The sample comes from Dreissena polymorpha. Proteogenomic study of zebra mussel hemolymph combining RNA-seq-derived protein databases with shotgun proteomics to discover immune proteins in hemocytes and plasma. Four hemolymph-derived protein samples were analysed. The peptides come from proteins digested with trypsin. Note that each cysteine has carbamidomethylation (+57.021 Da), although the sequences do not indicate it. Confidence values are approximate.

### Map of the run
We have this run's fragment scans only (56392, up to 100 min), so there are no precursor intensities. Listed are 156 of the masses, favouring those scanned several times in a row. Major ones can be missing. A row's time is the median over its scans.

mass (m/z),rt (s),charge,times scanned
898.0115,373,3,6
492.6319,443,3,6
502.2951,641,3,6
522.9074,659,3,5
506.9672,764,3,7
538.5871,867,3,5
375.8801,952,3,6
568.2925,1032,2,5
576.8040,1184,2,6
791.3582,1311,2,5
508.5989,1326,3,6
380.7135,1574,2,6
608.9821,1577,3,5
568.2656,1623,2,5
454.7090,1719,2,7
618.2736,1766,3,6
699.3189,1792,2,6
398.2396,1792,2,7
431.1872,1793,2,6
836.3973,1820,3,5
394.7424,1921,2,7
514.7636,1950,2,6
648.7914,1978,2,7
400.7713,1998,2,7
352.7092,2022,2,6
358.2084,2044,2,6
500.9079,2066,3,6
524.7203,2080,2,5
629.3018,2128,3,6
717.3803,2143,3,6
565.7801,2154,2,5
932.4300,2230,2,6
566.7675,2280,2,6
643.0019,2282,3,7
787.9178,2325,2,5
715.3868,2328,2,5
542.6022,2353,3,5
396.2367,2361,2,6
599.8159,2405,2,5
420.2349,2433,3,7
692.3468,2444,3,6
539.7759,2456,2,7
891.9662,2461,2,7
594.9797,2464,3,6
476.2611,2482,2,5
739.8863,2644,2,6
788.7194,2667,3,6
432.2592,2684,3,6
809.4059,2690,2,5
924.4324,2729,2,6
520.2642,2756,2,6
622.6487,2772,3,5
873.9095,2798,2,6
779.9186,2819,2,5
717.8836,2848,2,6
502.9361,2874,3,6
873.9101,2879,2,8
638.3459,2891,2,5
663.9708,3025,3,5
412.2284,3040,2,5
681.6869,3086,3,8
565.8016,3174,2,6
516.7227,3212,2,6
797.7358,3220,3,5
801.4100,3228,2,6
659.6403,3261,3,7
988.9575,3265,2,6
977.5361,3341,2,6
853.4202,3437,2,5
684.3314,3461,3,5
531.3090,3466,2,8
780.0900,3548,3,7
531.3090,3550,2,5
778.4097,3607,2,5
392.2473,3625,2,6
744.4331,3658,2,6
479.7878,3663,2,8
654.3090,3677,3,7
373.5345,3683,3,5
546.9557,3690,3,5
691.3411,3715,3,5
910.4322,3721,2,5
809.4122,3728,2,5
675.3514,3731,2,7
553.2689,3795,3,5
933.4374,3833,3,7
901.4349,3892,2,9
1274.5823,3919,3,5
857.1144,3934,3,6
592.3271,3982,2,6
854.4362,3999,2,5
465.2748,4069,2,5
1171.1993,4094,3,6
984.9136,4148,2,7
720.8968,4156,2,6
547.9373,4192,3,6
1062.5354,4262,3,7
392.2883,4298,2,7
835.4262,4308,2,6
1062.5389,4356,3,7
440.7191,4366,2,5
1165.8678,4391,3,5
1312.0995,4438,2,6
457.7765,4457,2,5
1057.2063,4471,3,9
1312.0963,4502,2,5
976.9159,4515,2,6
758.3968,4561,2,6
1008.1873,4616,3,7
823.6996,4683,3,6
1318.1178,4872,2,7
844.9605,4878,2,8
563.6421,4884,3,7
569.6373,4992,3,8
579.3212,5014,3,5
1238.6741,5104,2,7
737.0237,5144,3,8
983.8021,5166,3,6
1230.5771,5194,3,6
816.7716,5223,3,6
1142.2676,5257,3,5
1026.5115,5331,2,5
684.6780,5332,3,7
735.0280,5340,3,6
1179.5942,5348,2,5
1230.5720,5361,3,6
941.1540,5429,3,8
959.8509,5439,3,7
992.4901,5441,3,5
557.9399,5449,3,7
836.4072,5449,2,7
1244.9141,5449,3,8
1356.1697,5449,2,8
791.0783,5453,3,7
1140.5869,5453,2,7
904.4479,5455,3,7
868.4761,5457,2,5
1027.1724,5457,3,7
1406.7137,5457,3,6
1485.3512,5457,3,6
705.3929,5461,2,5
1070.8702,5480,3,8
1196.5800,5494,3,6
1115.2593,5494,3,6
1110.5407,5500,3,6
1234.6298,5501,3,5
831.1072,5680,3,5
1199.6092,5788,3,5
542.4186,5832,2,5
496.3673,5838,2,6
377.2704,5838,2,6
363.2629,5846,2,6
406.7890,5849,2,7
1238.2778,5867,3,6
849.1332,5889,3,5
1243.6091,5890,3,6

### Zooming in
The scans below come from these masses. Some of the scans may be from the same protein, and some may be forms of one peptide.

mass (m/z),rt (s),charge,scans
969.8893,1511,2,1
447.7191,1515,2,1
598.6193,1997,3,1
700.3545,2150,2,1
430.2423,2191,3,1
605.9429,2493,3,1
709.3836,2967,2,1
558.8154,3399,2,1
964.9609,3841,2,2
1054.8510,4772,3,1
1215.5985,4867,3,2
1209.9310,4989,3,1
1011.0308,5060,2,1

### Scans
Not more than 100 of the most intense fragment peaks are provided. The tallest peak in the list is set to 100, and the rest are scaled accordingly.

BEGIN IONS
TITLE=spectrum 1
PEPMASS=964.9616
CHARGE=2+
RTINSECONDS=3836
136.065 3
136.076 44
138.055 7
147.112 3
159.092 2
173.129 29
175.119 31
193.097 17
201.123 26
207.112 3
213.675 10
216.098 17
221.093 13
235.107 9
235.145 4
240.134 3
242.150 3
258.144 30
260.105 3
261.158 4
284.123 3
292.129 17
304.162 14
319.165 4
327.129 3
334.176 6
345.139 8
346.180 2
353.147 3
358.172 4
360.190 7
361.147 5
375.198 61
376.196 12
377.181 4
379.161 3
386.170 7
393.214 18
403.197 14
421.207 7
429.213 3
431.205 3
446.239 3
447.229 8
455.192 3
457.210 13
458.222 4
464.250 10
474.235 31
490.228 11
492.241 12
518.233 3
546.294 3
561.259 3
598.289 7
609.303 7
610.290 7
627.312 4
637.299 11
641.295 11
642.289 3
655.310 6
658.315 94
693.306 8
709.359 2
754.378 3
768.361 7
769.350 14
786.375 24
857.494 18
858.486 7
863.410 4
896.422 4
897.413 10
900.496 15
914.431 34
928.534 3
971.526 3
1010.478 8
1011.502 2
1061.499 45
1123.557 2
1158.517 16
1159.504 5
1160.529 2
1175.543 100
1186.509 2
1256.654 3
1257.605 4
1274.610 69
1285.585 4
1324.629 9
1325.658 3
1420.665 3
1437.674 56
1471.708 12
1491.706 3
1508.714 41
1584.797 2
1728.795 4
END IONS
Match: NTEIFSNLFGIHHDER
ID confidence: very likely
Protein: Cytochrome P450 (DPMN_191085, A0A9D3Y1S4)
Assigned peaks: 175.119: y1 | 216.098: b2 | 304.162: y2 | 327.129: b3-H2O | 345.139: b3 | 458.222: b4 | 693.306: y5 | 863.410: y7 | 1010.478: y8 | 1123.557: b10 | 1324.629: y11 | 1471.708: y12 | 1584.797: y13

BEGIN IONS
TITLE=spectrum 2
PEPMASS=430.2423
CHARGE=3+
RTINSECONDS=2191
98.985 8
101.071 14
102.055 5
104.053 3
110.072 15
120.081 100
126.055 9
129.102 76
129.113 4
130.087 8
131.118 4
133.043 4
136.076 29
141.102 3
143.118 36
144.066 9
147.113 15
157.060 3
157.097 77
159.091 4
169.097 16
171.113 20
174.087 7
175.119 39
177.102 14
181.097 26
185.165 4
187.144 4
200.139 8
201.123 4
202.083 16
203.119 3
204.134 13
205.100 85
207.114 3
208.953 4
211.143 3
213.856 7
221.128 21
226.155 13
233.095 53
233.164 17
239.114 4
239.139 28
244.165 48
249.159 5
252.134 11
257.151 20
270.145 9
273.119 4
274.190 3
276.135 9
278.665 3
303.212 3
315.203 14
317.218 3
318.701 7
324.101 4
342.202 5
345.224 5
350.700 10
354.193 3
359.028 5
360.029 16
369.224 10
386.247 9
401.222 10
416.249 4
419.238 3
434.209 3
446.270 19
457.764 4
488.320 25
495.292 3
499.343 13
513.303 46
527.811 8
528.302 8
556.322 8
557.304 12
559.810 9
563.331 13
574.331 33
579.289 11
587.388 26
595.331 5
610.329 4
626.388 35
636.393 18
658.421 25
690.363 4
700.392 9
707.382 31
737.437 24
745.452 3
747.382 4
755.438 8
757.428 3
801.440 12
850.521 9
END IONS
Match: VAGFLTHLM[Oxidation]KR
ID confidence: very likely
Protein: Small ribosomal subunit protein eS17 (DPMN_113043, A0A9D4QQB1)
Assigned peaks: 104.053: immonium M | 110.072: immonium H | 120.081: immonium F | 129.113: immonium R | 143.118: a2 | 171.113: b2 | 175.119: y1 | 200.139: a3 | 303.212: y2 | 318.701: y5-CH4SO++ | 350.700: y5++ | 369.224: y6-CH4SO++ | 401.222: y6++ | 457.764: y7++ | 527.811: y9-CH4SO++ | 559.810: y9++ | 563.331: y4 | 595.331: y10++ | 636.393: y5-CH4SO | 700.392: y5 | 737.437: y6-CH4SO | 801.440: y6 | 850.521: y7-CH4SO
Probable second peptide in the scan: NSAVSIIR/2 at m/z 430.25, with 202.083: b2 | 273.119: b3 | 488.320: y4 | 587.388: y5 | 658.421: y6 | 745.452: y7

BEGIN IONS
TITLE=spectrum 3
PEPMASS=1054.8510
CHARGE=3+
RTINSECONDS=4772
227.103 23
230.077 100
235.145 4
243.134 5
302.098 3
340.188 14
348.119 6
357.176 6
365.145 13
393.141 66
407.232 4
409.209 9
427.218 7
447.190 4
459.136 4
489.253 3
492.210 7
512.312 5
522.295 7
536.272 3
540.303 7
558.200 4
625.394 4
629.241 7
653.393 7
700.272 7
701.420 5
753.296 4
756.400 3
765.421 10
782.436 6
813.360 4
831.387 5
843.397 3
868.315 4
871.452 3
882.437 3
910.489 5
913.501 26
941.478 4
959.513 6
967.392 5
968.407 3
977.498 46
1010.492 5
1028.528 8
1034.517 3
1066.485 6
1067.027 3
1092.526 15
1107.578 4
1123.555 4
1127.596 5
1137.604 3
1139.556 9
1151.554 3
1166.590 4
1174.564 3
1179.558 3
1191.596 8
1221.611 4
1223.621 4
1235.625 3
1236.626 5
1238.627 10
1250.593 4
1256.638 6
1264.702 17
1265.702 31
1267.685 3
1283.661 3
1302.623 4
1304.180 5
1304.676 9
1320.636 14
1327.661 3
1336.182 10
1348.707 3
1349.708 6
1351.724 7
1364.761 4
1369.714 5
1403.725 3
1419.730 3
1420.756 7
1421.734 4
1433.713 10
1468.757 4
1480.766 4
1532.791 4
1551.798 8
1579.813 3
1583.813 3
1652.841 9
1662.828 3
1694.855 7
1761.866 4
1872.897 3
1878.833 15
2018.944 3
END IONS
Match: DNYVPEISLLEQNDVIEVDPDTKEM[Oxidation]LK
ID confidence: near certain
Protein: Small ribosomal subunit protein eS17 (DPMN_113043, A0A9D4QQB1)
Assigned peaks: 227.103: internal PE | 230.077: b2 | 243.134: internal EI | 340.188: internal PEI | 365.145: a3 | 393.141: b3 | 407.232: y3 | 427.218: internal PEIS | 489.253: y8++ | 492.210: b4 | 536.272: y4 | 540.303: internal PEISL | 701.420: y6-CH4SO | 765.421: y6 | 831.387: b7 | 913.501: y8-CH4SO | 977.498: y8 | 1028.528: y9-CH4SO | 1092.526: y9 | 1127.596: y10-CH4SO | 1166.590: y20++ | 1174.564: y10-NH3 | 1191.596: y10 | 1256.638: y11-CH4SO | 1302.623: y11-H2O | 1304.180: y23-CH4SO++ | 1304.676: y23-CH4SO++ isotope | 1320.636: y11 | 1327.661: y23-NH3++ | 1336.182: y23++ | 1369.714: y12-CH4SO | 1433.713: y12 | 1532.791: y13 | 1583.813: y14-CH4SO | 1761.866: y15 | 1872.897: y16-NH3 | 2018.944: y17

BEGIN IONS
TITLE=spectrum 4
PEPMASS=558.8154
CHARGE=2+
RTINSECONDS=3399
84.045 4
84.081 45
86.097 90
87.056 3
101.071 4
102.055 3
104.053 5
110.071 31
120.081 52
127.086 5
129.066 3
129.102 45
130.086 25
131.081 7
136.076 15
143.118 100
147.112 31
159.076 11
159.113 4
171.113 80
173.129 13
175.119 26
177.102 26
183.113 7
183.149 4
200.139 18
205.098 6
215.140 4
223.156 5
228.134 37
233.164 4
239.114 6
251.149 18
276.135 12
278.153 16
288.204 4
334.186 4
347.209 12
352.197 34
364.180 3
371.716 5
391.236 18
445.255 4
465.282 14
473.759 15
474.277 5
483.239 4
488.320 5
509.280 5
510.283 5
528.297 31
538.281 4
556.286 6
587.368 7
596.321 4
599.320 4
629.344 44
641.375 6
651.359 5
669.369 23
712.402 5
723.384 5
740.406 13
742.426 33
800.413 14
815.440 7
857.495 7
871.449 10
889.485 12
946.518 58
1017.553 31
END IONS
Against scan 2, this peptide measures about 172.09 Da lighter. Shared peaks include that scan's b2. Moved by the same mass, divided by the ion's charge: scan 2's y4 to 391.236 (y3 here), y5 to 528.297 (y4 here), y6 to 629.344 (y5 here), y7++ to 371.716 (y6++ here), y9++ to 473.759 (y8++ here).
Match: VAGFLTHLMK
ID confidence: near certain
Protein: Small ribosomal subunit protein eS17 (DPMN_113043, A0A9D4QQB1)
Assigned peaks: 84.081: immonium K-NH3 | 86.097: immonium L/I | 101.071: internal AG-CO | 104.053: immonium M | 110.071: immonium H | 120.081: immonium F | 129.066: internal AG | 129.102: y1-H2O | 130.086: y1-NH3 | 143.118: a2 | 147.112: y1 | 171.113: b2 | 177.102: internal GF-CO | 200.139: a3 | 205.098: internal GF | 215.140: internal LT | 223.156: internal HL-CO | 228.134: b3 | 239.114: internal TH | 251.149: internal HL | 276.135: internal AGF | 278.153: y2 | 334.186: internal LTH-H2O | 352.197: internal LTH | 371.716: y6++ | 391.236: y3 | 445.255: y7++ | 465.282: internal LTHL | 473.759: y8++ | 483.239: internal THLM | 509.280: y9++ | 510.283: y4-H2O | 528.297: y4 | 629.344: y5 | 742.426: y6 | 946.518: y8 | 1017.553: y9

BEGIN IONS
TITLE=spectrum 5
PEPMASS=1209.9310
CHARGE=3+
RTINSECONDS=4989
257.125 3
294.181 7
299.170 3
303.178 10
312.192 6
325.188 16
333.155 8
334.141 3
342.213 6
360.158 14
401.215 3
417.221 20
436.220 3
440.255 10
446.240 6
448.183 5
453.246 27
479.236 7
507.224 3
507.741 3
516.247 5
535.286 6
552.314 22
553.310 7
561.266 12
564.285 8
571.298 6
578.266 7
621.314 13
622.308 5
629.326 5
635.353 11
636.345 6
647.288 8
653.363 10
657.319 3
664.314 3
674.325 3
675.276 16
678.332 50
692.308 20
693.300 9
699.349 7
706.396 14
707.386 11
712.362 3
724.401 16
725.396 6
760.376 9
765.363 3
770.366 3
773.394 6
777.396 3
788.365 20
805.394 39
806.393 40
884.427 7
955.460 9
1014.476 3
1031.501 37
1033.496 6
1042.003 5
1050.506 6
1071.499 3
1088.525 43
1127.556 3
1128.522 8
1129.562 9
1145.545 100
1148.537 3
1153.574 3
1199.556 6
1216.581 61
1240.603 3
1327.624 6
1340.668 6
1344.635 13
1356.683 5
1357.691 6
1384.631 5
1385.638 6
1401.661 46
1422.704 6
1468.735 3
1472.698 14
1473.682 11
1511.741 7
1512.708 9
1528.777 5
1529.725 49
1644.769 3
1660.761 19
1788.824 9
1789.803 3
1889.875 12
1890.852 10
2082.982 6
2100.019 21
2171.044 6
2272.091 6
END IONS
Match: MLDFANIPNLQVTAPITQMGAGQAGGPQQGGFNQR
ID confidence: near certain
Protein: Small ribosomal subunit protein eS17 (DPMN_113043, A0A9D4QQB1)
Assigned peaks: 257.125: internal QQ | 294.181: internal PIT-H2O | 299.170: internal ANI | 303.178: y2 | 312.192: internal PIT | 325.188: internal NIP | 333.155: internal FAN | 334.141: internal DFA | 360.158: b3 | 417.221: y3 | 446.240: internal FANI | 448.183: internal DFAN | 453.246: internal PNLQ | 479.236: a4 | 507.224: b4 | 507.741: y9-NH3++ | 516.247: y9++ | 552.314: internal PNLQV | 564.285: y4 | 578.266: b5 | 621.314: y5 | 653.363: internal PNLQVT | 664.314: y13-NH3++ | 675.276: b6-NH3 | 678.332: y6 | 692.308: b6 | 765.363: y16++ | 777.396: a7 | 788.365: b7-NH3 | 805.394: b7 | 806.393: y7 | 884.427: b8-H2O | 1014.476: y9-NH3 | 1031.501: y9 | 1042.003: y21-NH3++ | 1050.506: y21++ | 1071.499: y10-NH3 | 1088.525: y10 | 1127.556: y23-H2O++ | 1128.522: y11-NH3 | 1129.562: b10 | 1145.545: y11 | 1199.556: y12-NH3 | 1216.581: y12 | 1240.603: b11-NH3 | 1327.624: y13-NH3 | 1344.635: y13 | 1356.683: b12 | 1357.691: b12 isotope | 1384.631: y14-NH3 | 1385.638: y14-NH3 isotope | 1401.661: y14 | 1468.735: y29++ | 1472.698: y15 | 1511.741: b14-NH3 | 1512.708: y16-NH3 | 1528.777: b14 | 1529.725: y16 | 1660.761: y17 | 1788.824: y18 | 1889.875: y19 | 2082.982: y21-NH3 | 2100.019: y21 | 2171.044: y22 | 2272.091: y23

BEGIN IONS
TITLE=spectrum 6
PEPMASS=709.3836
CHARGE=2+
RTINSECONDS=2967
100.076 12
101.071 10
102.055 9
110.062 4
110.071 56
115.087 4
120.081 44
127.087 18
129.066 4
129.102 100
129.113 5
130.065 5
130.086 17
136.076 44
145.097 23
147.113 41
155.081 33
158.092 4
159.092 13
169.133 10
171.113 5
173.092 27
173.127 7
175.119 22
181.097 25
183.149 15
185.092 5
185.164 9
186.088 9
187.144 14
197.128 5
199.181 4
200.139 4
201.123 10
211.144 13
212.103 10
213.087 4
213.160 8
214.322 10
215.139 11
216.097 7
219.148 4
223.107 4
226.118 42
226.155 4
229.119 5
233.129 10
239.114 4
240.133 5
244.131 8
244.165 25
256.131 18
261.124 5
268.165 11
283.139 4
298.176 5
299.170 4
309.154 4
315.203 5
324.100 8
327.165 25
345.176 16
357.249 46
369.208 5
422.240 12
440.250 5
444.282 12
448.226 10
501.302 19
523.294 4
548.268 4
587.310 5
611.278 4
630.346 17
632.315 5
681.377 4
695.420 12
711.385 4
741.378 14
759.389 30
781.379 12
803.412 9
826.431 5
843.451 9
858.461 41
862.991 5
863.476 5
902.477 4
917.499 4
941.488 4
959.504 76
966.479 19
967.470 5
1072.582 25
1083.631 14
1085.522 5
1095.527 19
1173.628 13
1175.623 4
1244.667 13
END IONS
Match: ATATLTVEEGSPLK picked at isotope +1
ID confidence: near certain
Protein: C2H2-type domain-containing protein (DPMN_117238, A0A9D4KQ92)
Assigned peaks: 102.055: immonium E | 129.102: y1-H2O | 130.086: y1-NH3 | 145.097: a2 | 147.113: y1 | 155.081: b2-H2O | 173.092: b2 | 226.118: b3-H2O | 244.131: b3 | 298.176: internal SPL | 327.165: b4-H2O | 345.176: b4 | 357.249: y3 | 440.250: b5-H2O | 444.282: y4 | 501.302: y5 | 630.346: y6 | 741.378: y7-H2O | 759.389: y7 | 858.461: y8 | 941.488: y9-H2O | 959.504: y9 | 1072.582: y10 | 1173.628: y11 | 1244.667: y12

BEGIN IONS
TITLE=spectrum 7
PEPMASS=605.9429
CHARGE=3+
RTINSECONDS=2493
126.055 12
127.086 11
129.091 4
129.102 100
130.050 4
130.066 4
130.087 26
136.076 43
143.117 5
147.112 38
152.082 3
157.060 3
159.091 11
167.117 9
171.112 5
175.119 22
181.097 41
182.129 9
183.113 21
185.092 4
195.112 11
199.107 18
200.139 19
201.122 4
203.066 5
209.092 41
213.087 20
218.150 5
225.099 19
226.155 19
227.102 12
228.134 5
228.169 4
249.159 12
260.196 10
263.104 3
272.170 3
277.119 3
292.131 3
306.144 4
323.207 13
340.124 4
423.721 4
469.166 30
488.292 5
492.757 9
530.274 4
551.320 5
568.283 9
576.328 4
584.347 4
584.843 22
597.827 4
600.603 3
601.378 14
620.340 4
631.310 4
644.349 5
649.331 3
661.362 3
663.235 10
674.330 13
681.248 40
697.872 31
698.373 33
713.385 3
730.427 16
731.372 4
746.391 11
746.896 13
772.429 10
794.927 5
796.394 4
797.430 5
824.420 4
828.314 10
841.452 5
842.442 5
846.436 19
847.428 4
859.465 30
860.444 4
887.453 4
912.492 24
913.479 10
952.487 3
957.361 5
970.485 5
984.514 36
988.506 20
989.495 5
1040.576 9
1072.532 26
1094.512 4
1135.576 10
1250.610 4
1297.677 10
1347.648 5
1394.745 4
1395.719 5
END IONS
Match: HSDEPDFEEEIRNAK
ID confidence: near certain
Protein: C2H2-type domain-containing protein (DPMN_117238, A0A9D4KQ92)
Assigned peaks: 129.102: y1-H2O | 130.087: y1-NH3 | 147.112: y1 | 200.139: y2-H2O | 201.122: y2-NH3 | 218.150: y2 | 225.099: b2 | 340.124: b3 | 469.166: b4 | 488.292: y4 | 568.283: y9++ | 584.347: y5-NH3 | 601.378: y5 | 663.235: b6-H2O | 674.330: y11++ | 681.248: b6 | 713.385: y6-NH3 | 730.427: y6 | 828.314: b7 | 841.452: y7-H2O | 842.442: y7-NH3 | 859.465: y7 | 957.361: b8 | 970.485: y8-H2O | 988.506: y8 | 1135.576: y9 | 1250.610: y10 | 1347.648: y11

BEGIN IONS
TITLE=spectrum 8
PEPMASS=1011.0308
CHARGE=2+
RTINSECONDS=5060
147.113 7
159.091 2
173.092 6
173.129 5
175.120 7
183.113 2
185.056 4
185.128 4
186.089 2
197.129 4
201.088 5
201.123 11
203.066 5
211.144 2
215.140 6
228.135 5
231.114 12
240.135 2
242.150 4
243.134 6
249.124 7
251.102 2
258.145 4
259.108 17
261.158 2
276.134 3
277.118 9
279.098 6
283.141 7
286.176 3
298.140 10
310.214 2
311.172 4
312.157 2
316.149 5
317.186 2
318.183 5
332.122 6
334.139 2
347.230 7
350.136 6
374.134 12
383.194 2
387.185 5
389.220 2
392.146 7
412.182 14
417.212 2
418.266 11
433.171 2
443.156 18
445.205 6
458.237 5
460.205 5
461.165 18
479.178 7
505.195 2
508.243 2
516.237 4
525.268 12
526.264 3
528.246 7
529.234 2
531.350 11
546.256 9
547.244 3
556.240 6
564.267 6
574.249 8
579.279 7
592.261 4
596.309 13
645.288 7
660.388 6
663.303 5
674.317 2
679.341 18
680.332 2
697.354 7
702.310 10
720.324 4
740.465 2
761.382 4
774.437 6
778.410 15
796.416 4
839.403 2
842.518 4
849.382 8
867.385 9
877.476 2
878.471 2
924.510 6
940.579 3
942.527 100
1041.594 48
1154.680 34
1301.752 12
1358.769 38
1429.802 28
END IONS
Match: EFDSLAGFIVPANELATVK
ID confidence: near certain
Protein: Cytochrome P450 (DPMN_191085, A0A9D3Y1S4)
Assigned peaks: 147.113: y1 | 173.092: internal AT | 173.129: internal SL-CO | 183.113: internal SL-H2O | 185.056: internal DS-H2O | 185.128: internal LA | 186.089: internal AN | 197.129: internal VP | 201.123: internal SL | 203.066: internal DS | 215.140: internal EL-CO | 242.150: internal LAG | 243.134: internal EL | 249.124: a2 | 259.108: b2-H2O | 261.158: internal FI | 276.134: internal AGF | 277.118: b2 | 283.141: internal PAN | 286.176: internal LAT | 298.140: internal DSL-H2O | 310.214: internal IVP | 316.149: internal DSL | 318.183: internal GFI | 332.122: internal FDS-H2O | 347.230: y3 | 350.136: internal FDS | 374.134: b3-H2O | 387.185: internal DSLA | 389.220: internal LAGF | 392.146: b3 | 412.182: internal PANE | 418.266: y4 | 461.165: b4-H2O | 479.178: b4 | 525.268: internal PANEL | 531.350: y5 | 564.267: a5 | 574.249: b5-H2O | 592.261: b5 | 645.288: b6-H2O | 660.388: y6 | 663.303: b6 | 702.310: b7-H2O | 720.324: b7 | 774.437: y7 | 849.382: b8-H2O | 867.385: b8 | 924.510: y9-H2O | 942.527: y9 | 1041.594: y10 | 1154.680: y11 | 1301.752: y12 | 1358.769: y13 | 1429.802: y14

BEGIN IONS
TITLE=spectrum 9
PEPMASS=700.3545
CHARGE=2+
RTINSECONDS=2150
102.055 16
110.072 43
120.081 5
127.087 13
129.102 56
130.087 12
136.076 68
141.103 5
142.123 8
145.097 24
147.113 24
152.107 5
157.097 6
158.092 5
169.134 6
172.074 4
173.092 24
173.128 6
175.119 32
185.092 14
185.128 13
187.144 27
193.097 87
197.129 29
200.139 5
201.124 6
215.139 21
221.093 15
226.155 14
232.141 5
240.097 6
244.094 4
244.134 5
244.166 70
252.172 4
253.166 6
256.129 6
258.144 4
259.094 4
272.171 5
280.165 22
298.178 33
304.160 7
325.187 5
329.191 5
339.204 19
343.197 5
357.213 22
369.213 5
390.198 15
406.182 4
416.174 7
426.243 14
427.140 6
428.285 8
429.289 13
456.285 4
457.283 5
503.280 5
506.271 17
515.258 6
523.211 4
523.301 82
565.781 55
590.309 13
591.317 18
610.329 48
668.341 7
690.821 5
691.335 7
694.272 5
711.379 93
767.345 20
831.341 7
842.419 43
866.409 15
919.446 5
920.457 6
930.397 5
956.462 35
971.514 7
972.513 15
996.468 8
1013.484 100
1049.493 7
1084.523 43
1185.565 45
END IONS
Match: LTTAGNMTSPPGPR
ID confidence: near certain
Protein: Cytochrome P450 (DPMN_191085, A0A9D3Y1S4)
Assigned peaks: 145.097: internal TA-CO | 157.097: internal SP-CO | 158.092: y1-NH3 | 172.074: internal GN | 173.092: internal TA | 175.119: y1 | 185.092: internal SP | 187.144: a2 | 197.129: b2-H2O | 215.139: b2 | 272.171: y2 | 298.178: b3-H2O | 329.191: y3 | 369.213: b4-H2O | 426.243: y4 | 506.271: y5-NH3 | 523.301: y5 | 610.329: y6 | 711.379: y7 | 842.419: y8 | 956.462: y9 | 996.468: y10-NH3 | 1013.484: y10 | 1084.523: y11 | 1185.565: y12

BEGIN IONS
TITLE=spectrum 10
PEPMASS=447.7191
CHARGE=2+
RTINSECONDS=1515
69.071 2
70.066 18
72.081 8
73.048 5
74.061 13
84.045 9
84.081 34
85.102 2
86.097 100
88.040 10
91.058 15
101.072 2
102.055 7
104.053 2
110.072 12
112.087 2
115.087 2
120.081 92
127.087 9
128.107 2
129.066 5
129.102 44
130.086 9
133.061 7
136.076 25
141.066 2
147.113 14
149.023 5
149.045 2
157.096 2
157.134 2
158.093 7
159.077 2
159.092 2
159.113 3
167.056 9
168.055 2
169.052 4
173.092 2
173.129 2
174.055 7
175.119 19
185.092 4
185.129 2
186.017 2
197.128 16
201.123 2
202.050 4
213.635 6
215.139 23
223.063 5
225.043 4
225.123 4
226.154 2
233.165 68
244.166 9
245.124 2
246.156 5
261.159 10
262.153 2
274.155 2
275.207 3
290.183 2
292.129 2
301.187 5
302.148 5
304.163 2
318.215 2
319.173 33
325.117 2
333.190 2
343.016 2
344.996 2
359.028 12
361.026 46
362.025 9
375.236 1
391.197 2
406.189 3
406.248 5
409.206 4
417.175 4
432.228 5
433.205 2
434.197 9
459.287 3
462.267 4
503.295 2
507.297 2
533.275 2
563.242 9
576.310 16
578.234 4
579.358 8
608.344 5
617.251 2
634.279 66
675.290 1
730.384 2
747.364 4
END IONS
Match: FIAEDGSR
ID confidence: near certain
Protein: Cytochrome P450 (DPMN_191085, A0A9D3Y1S4)
Assigned peaks: 84.045: immonium E-H2O | 86.097: immonium L/I | 88.040: immonium D | 102.055: immonium E | 112.087: immonium R-NH3 | 120.081: immonium F | 157.134: internal IA-CO | 158.093: y1-NH3 | 175.119: y1 | 185.129: internal IA | 233.165: a2 | 245.124: y2-NH3 | 261.159: b2 | 262.153: y2 | 302.148: y3-NH3 | 319.173: y3 | 417.175: y4-NH3 | 434.197: y4 | 563.242: y5 | 617.251: y6-NH3 | 634.279: y6 | 747.364: y7

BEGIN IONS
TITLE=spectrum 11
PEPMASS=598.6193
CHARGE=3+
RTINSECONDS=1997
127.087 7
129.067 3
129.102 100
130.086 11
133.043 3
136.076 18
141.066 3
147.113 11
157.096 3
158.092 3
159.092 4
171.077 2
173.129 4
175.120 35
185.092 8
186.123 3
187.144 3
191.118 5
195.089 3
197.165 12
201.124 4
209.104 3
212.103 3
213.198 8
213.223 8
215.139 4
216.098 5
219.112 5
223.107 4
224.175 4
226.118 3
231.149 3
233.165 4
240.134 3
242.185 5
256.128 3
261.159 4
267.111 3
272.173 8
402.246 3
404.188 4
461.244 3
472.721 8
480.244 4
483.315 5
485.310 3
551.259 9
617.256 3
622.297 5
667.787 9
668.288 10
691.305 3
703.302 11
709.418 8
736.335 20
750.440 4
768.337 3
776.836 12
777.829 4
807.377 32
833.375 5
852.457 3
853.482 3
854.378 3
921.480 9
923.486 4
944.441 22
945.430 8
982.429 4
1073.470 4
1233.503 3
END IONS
Match: KLFATCEHANAFNDR
ID confidence: near certain
Protein: Cytochrome P450 (DPMN_191085, A0A9D3Y1S4)
Assigned peaks: 133.043: immonium C(cam) | 158.092: y1-NH3 | 175.120: y1 | 186.123: b3-H2O++ | 224.175: b2-H2O | 242.185: b2 | 272.173: b5-H2O++ | 404.188: y3 | 472.721: y8++ | 551.259: y4 | 617.256: y10++ | 622.297: y5 | 667.787: y11++ | 668.288: y11++ isotope | 703.302: y12++ | 736.335: y6 | 776.836: y13++ | 807.377: y7 | 833.375: y14++ | 944.441: y8 | 1073.470: y9 | 1233.503: y10

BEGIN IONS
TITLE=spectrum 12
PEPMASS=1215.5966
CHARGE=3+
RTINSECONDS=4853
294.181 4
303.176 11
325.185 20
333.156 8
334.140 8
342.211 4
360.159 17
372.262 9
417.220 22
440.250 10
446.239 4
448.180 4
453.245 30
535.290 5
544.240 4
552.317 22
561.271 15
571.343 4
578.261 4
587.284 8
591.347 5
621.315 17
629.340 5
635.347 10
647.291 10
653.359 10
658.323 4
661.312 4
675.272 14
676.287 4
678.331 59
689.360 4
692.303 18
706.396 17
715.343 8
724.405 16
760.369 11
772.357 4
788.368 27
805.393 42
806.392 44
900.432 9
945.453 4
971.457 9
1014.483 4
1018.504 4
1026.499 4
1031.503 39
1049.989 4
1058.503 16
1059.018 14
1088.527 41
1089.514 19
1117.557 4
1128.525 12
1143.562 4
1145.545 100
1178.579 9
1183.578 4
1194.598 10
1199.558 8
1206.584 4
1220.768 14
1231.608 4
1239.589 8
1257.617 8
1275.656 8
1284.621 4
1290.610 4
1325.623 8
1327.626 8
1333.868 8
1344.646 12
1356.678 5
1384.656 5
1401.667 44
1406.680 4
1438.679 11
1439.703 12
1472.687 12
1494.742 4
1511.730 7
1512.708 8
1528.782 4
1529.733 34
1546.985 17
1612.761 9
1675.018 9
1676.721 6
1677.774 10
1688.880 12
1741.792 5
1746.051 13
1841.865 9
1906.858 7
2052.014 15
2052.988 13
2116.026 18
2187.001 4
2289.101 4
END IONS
Match: MLDFANIPNLQVTAPITQM[Oxidation]GAGQAGGPQQGGFNQR picked at isotope +1
ID confidence: near certain
Protein: Small ribosomal subunit protein eS17 (DPMN_113043, A0A9D4QQB1)
Assigned peaks: 303.176: y2 | 325.185: internal NIP | 333.156: internal FAN | 334.140: internal DFA | 360.159: b3 | 417.220: y3 | 440.250: internal PITQ | 446.239: internal FANI | 448.180: internal DFAN | 453.245: internal PNLQ | 552.317: internal PNLQV | 578.261: b5 | 587.284: internal PITQM[Oxidation] | 621.315: y5 | 653.359: internal PNLQVT | 661.312: y6-NH3 | 675.272: b6-NH3 | 678.331: y6 | 692.303: b6 | 788.368: b7-NH3 | 805.393: b7 | 806.392: y7 | 1014.483: y9-NH3 | 1026.499: y21-CH4SO++ | 1031.503: y9 | 1049.989: y21-NH3++ | 1058.503: y21++ | 1088.527: y10 | 1128.525: y11-NH3 | 1145.545: y11 | 1199.558: y12-NH3 | 1257.617: b11 | 1327.626: y13-NH3 | 1344.646: y13 | 1356.678: b12 | 1384.656: y14-NH3 | 1401.667: y14 | 1472.687: y15 | 1511.730: b14-NH3 | 1512.708: y16-NH3 | 1528.782: b14 | 1529.733: y16 | 1612.761: y17-CH4SO | 1841.865: y19-CH4SO | 2052.014: y21-CH4SO | 2116.026: y21 | 2187.001: y22

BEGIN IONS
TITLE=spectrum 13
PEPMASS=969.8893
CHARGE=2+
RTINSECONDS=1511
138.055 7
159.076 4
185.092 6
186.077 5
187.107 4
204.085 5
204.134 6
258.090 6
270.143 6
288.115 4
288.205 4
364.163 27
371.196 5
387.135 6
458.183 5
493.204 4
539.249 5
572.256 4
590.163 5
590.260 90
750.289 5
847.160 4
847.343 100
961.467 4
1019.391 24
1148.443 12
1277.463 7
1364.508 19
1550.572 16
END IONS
Match: VSTTGESEEGDPCPECGK
ID confidence: near certain
Protein: C2H2-type domain-containing protein (DPMN_117238, A0A9D4KQ92)
Assigned peaks: 159.076: internal TG | 187.107: b2 | 204.134: y2 | 258.090: internal PC | 270.143: b3-H2O | 364.163: y3 | 371.196: b4-H2O | 387.135: internal CPE | 493.204: y4 | 590.260: y5 | 750.289: y6 | 847.343: y7 | 1019.391: y9 | 1148.443: y10 | 1364.508: y12 | 1550.572: y14

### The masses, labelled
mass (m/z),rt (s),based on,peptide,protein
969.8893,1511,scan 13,VSTTGESEEGDPCPECGK,C2H2-type domain-containing protein (A0A9D4KQ92)
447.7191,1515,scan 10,FIAEDGSR,Cytochrome P450 (A0A9D3Y1S4)
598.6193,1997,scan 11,KLFATCEHANAFNDR,Cytochrome P450 (A0A9D3Y1S4)
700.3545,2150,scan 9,LTTAGNMTSPPGPR,Cytochrome P450 (A0A9D3Y1S4)
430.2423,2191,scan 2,VAGFLTHLM[Oxidation]KR,Small ribosomal subunit protein eS17 (A0A9D4QQB1)
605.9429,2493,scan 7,HSDEPDFEEEIRNAK,C2H2-type domain-containing protein (A0A9D4KQ92)
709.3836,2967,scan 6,ATATLTVEEGSPLK picked at isotope +1,C2H2-type domain-containing protein (A0A9D4KQ92)
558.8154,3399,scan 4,VAGFLTHLMK,Small ribosomal subunit protein eS17 (A0A9D4QQB1)
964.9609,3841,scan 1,NTEIFSNLFGIHHDER,Cytochrome P450 (A0A9D3Y1S4)
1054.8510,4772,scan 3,DNYVPEISLLEQNDVIEVDPDTKEM[Oxidation]LK,Small ribosomal subunit protein eS17 (A0A9D4QQB1)
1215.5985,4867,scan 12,MLDFANIPNLQVTAPITQM[Oxidation]GAGQAGGPQQGGFNQR picked at isotope +1,Small ribosomal subunit protein eS17 (A0A9D4QQB1)
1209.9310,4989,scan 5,MLDFANIPNLQVTAPITQMGAGQAGGPQQGGFNQR,Small ribosomal subunit protein eS17 (A0A9D4QQB1)
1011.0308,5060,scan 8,EFDSLAGFIVPANELATVK,Cytochrome P450 (A0A9D3Y1S4)

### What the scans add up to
- Scans 1, 8, 9, 10 and 11: 5 peptides of Cytochrome P450 (DPMN_191085, A0A9D3Y1S4). These scans cover residues 38-51, 102-116, 214-232, 399-414 and 427-434 of its 512 residues.
- Scans 2, 3, 4, 5 and 12: 4 peptides of Small ribosomal subunit protein eS17 (DPMN_113043, A0A9D4QQB1). These scans cover residues 50-60 and 82-143 of its 146 residues.
- Scans 6, 7 and 13: 3 peptides of C2H2-type domain-containing protein (DPMN_117238, A0A9D4KQ92). These scans cover residues 254-267, 487-501 and 509-526 of its 837 residues.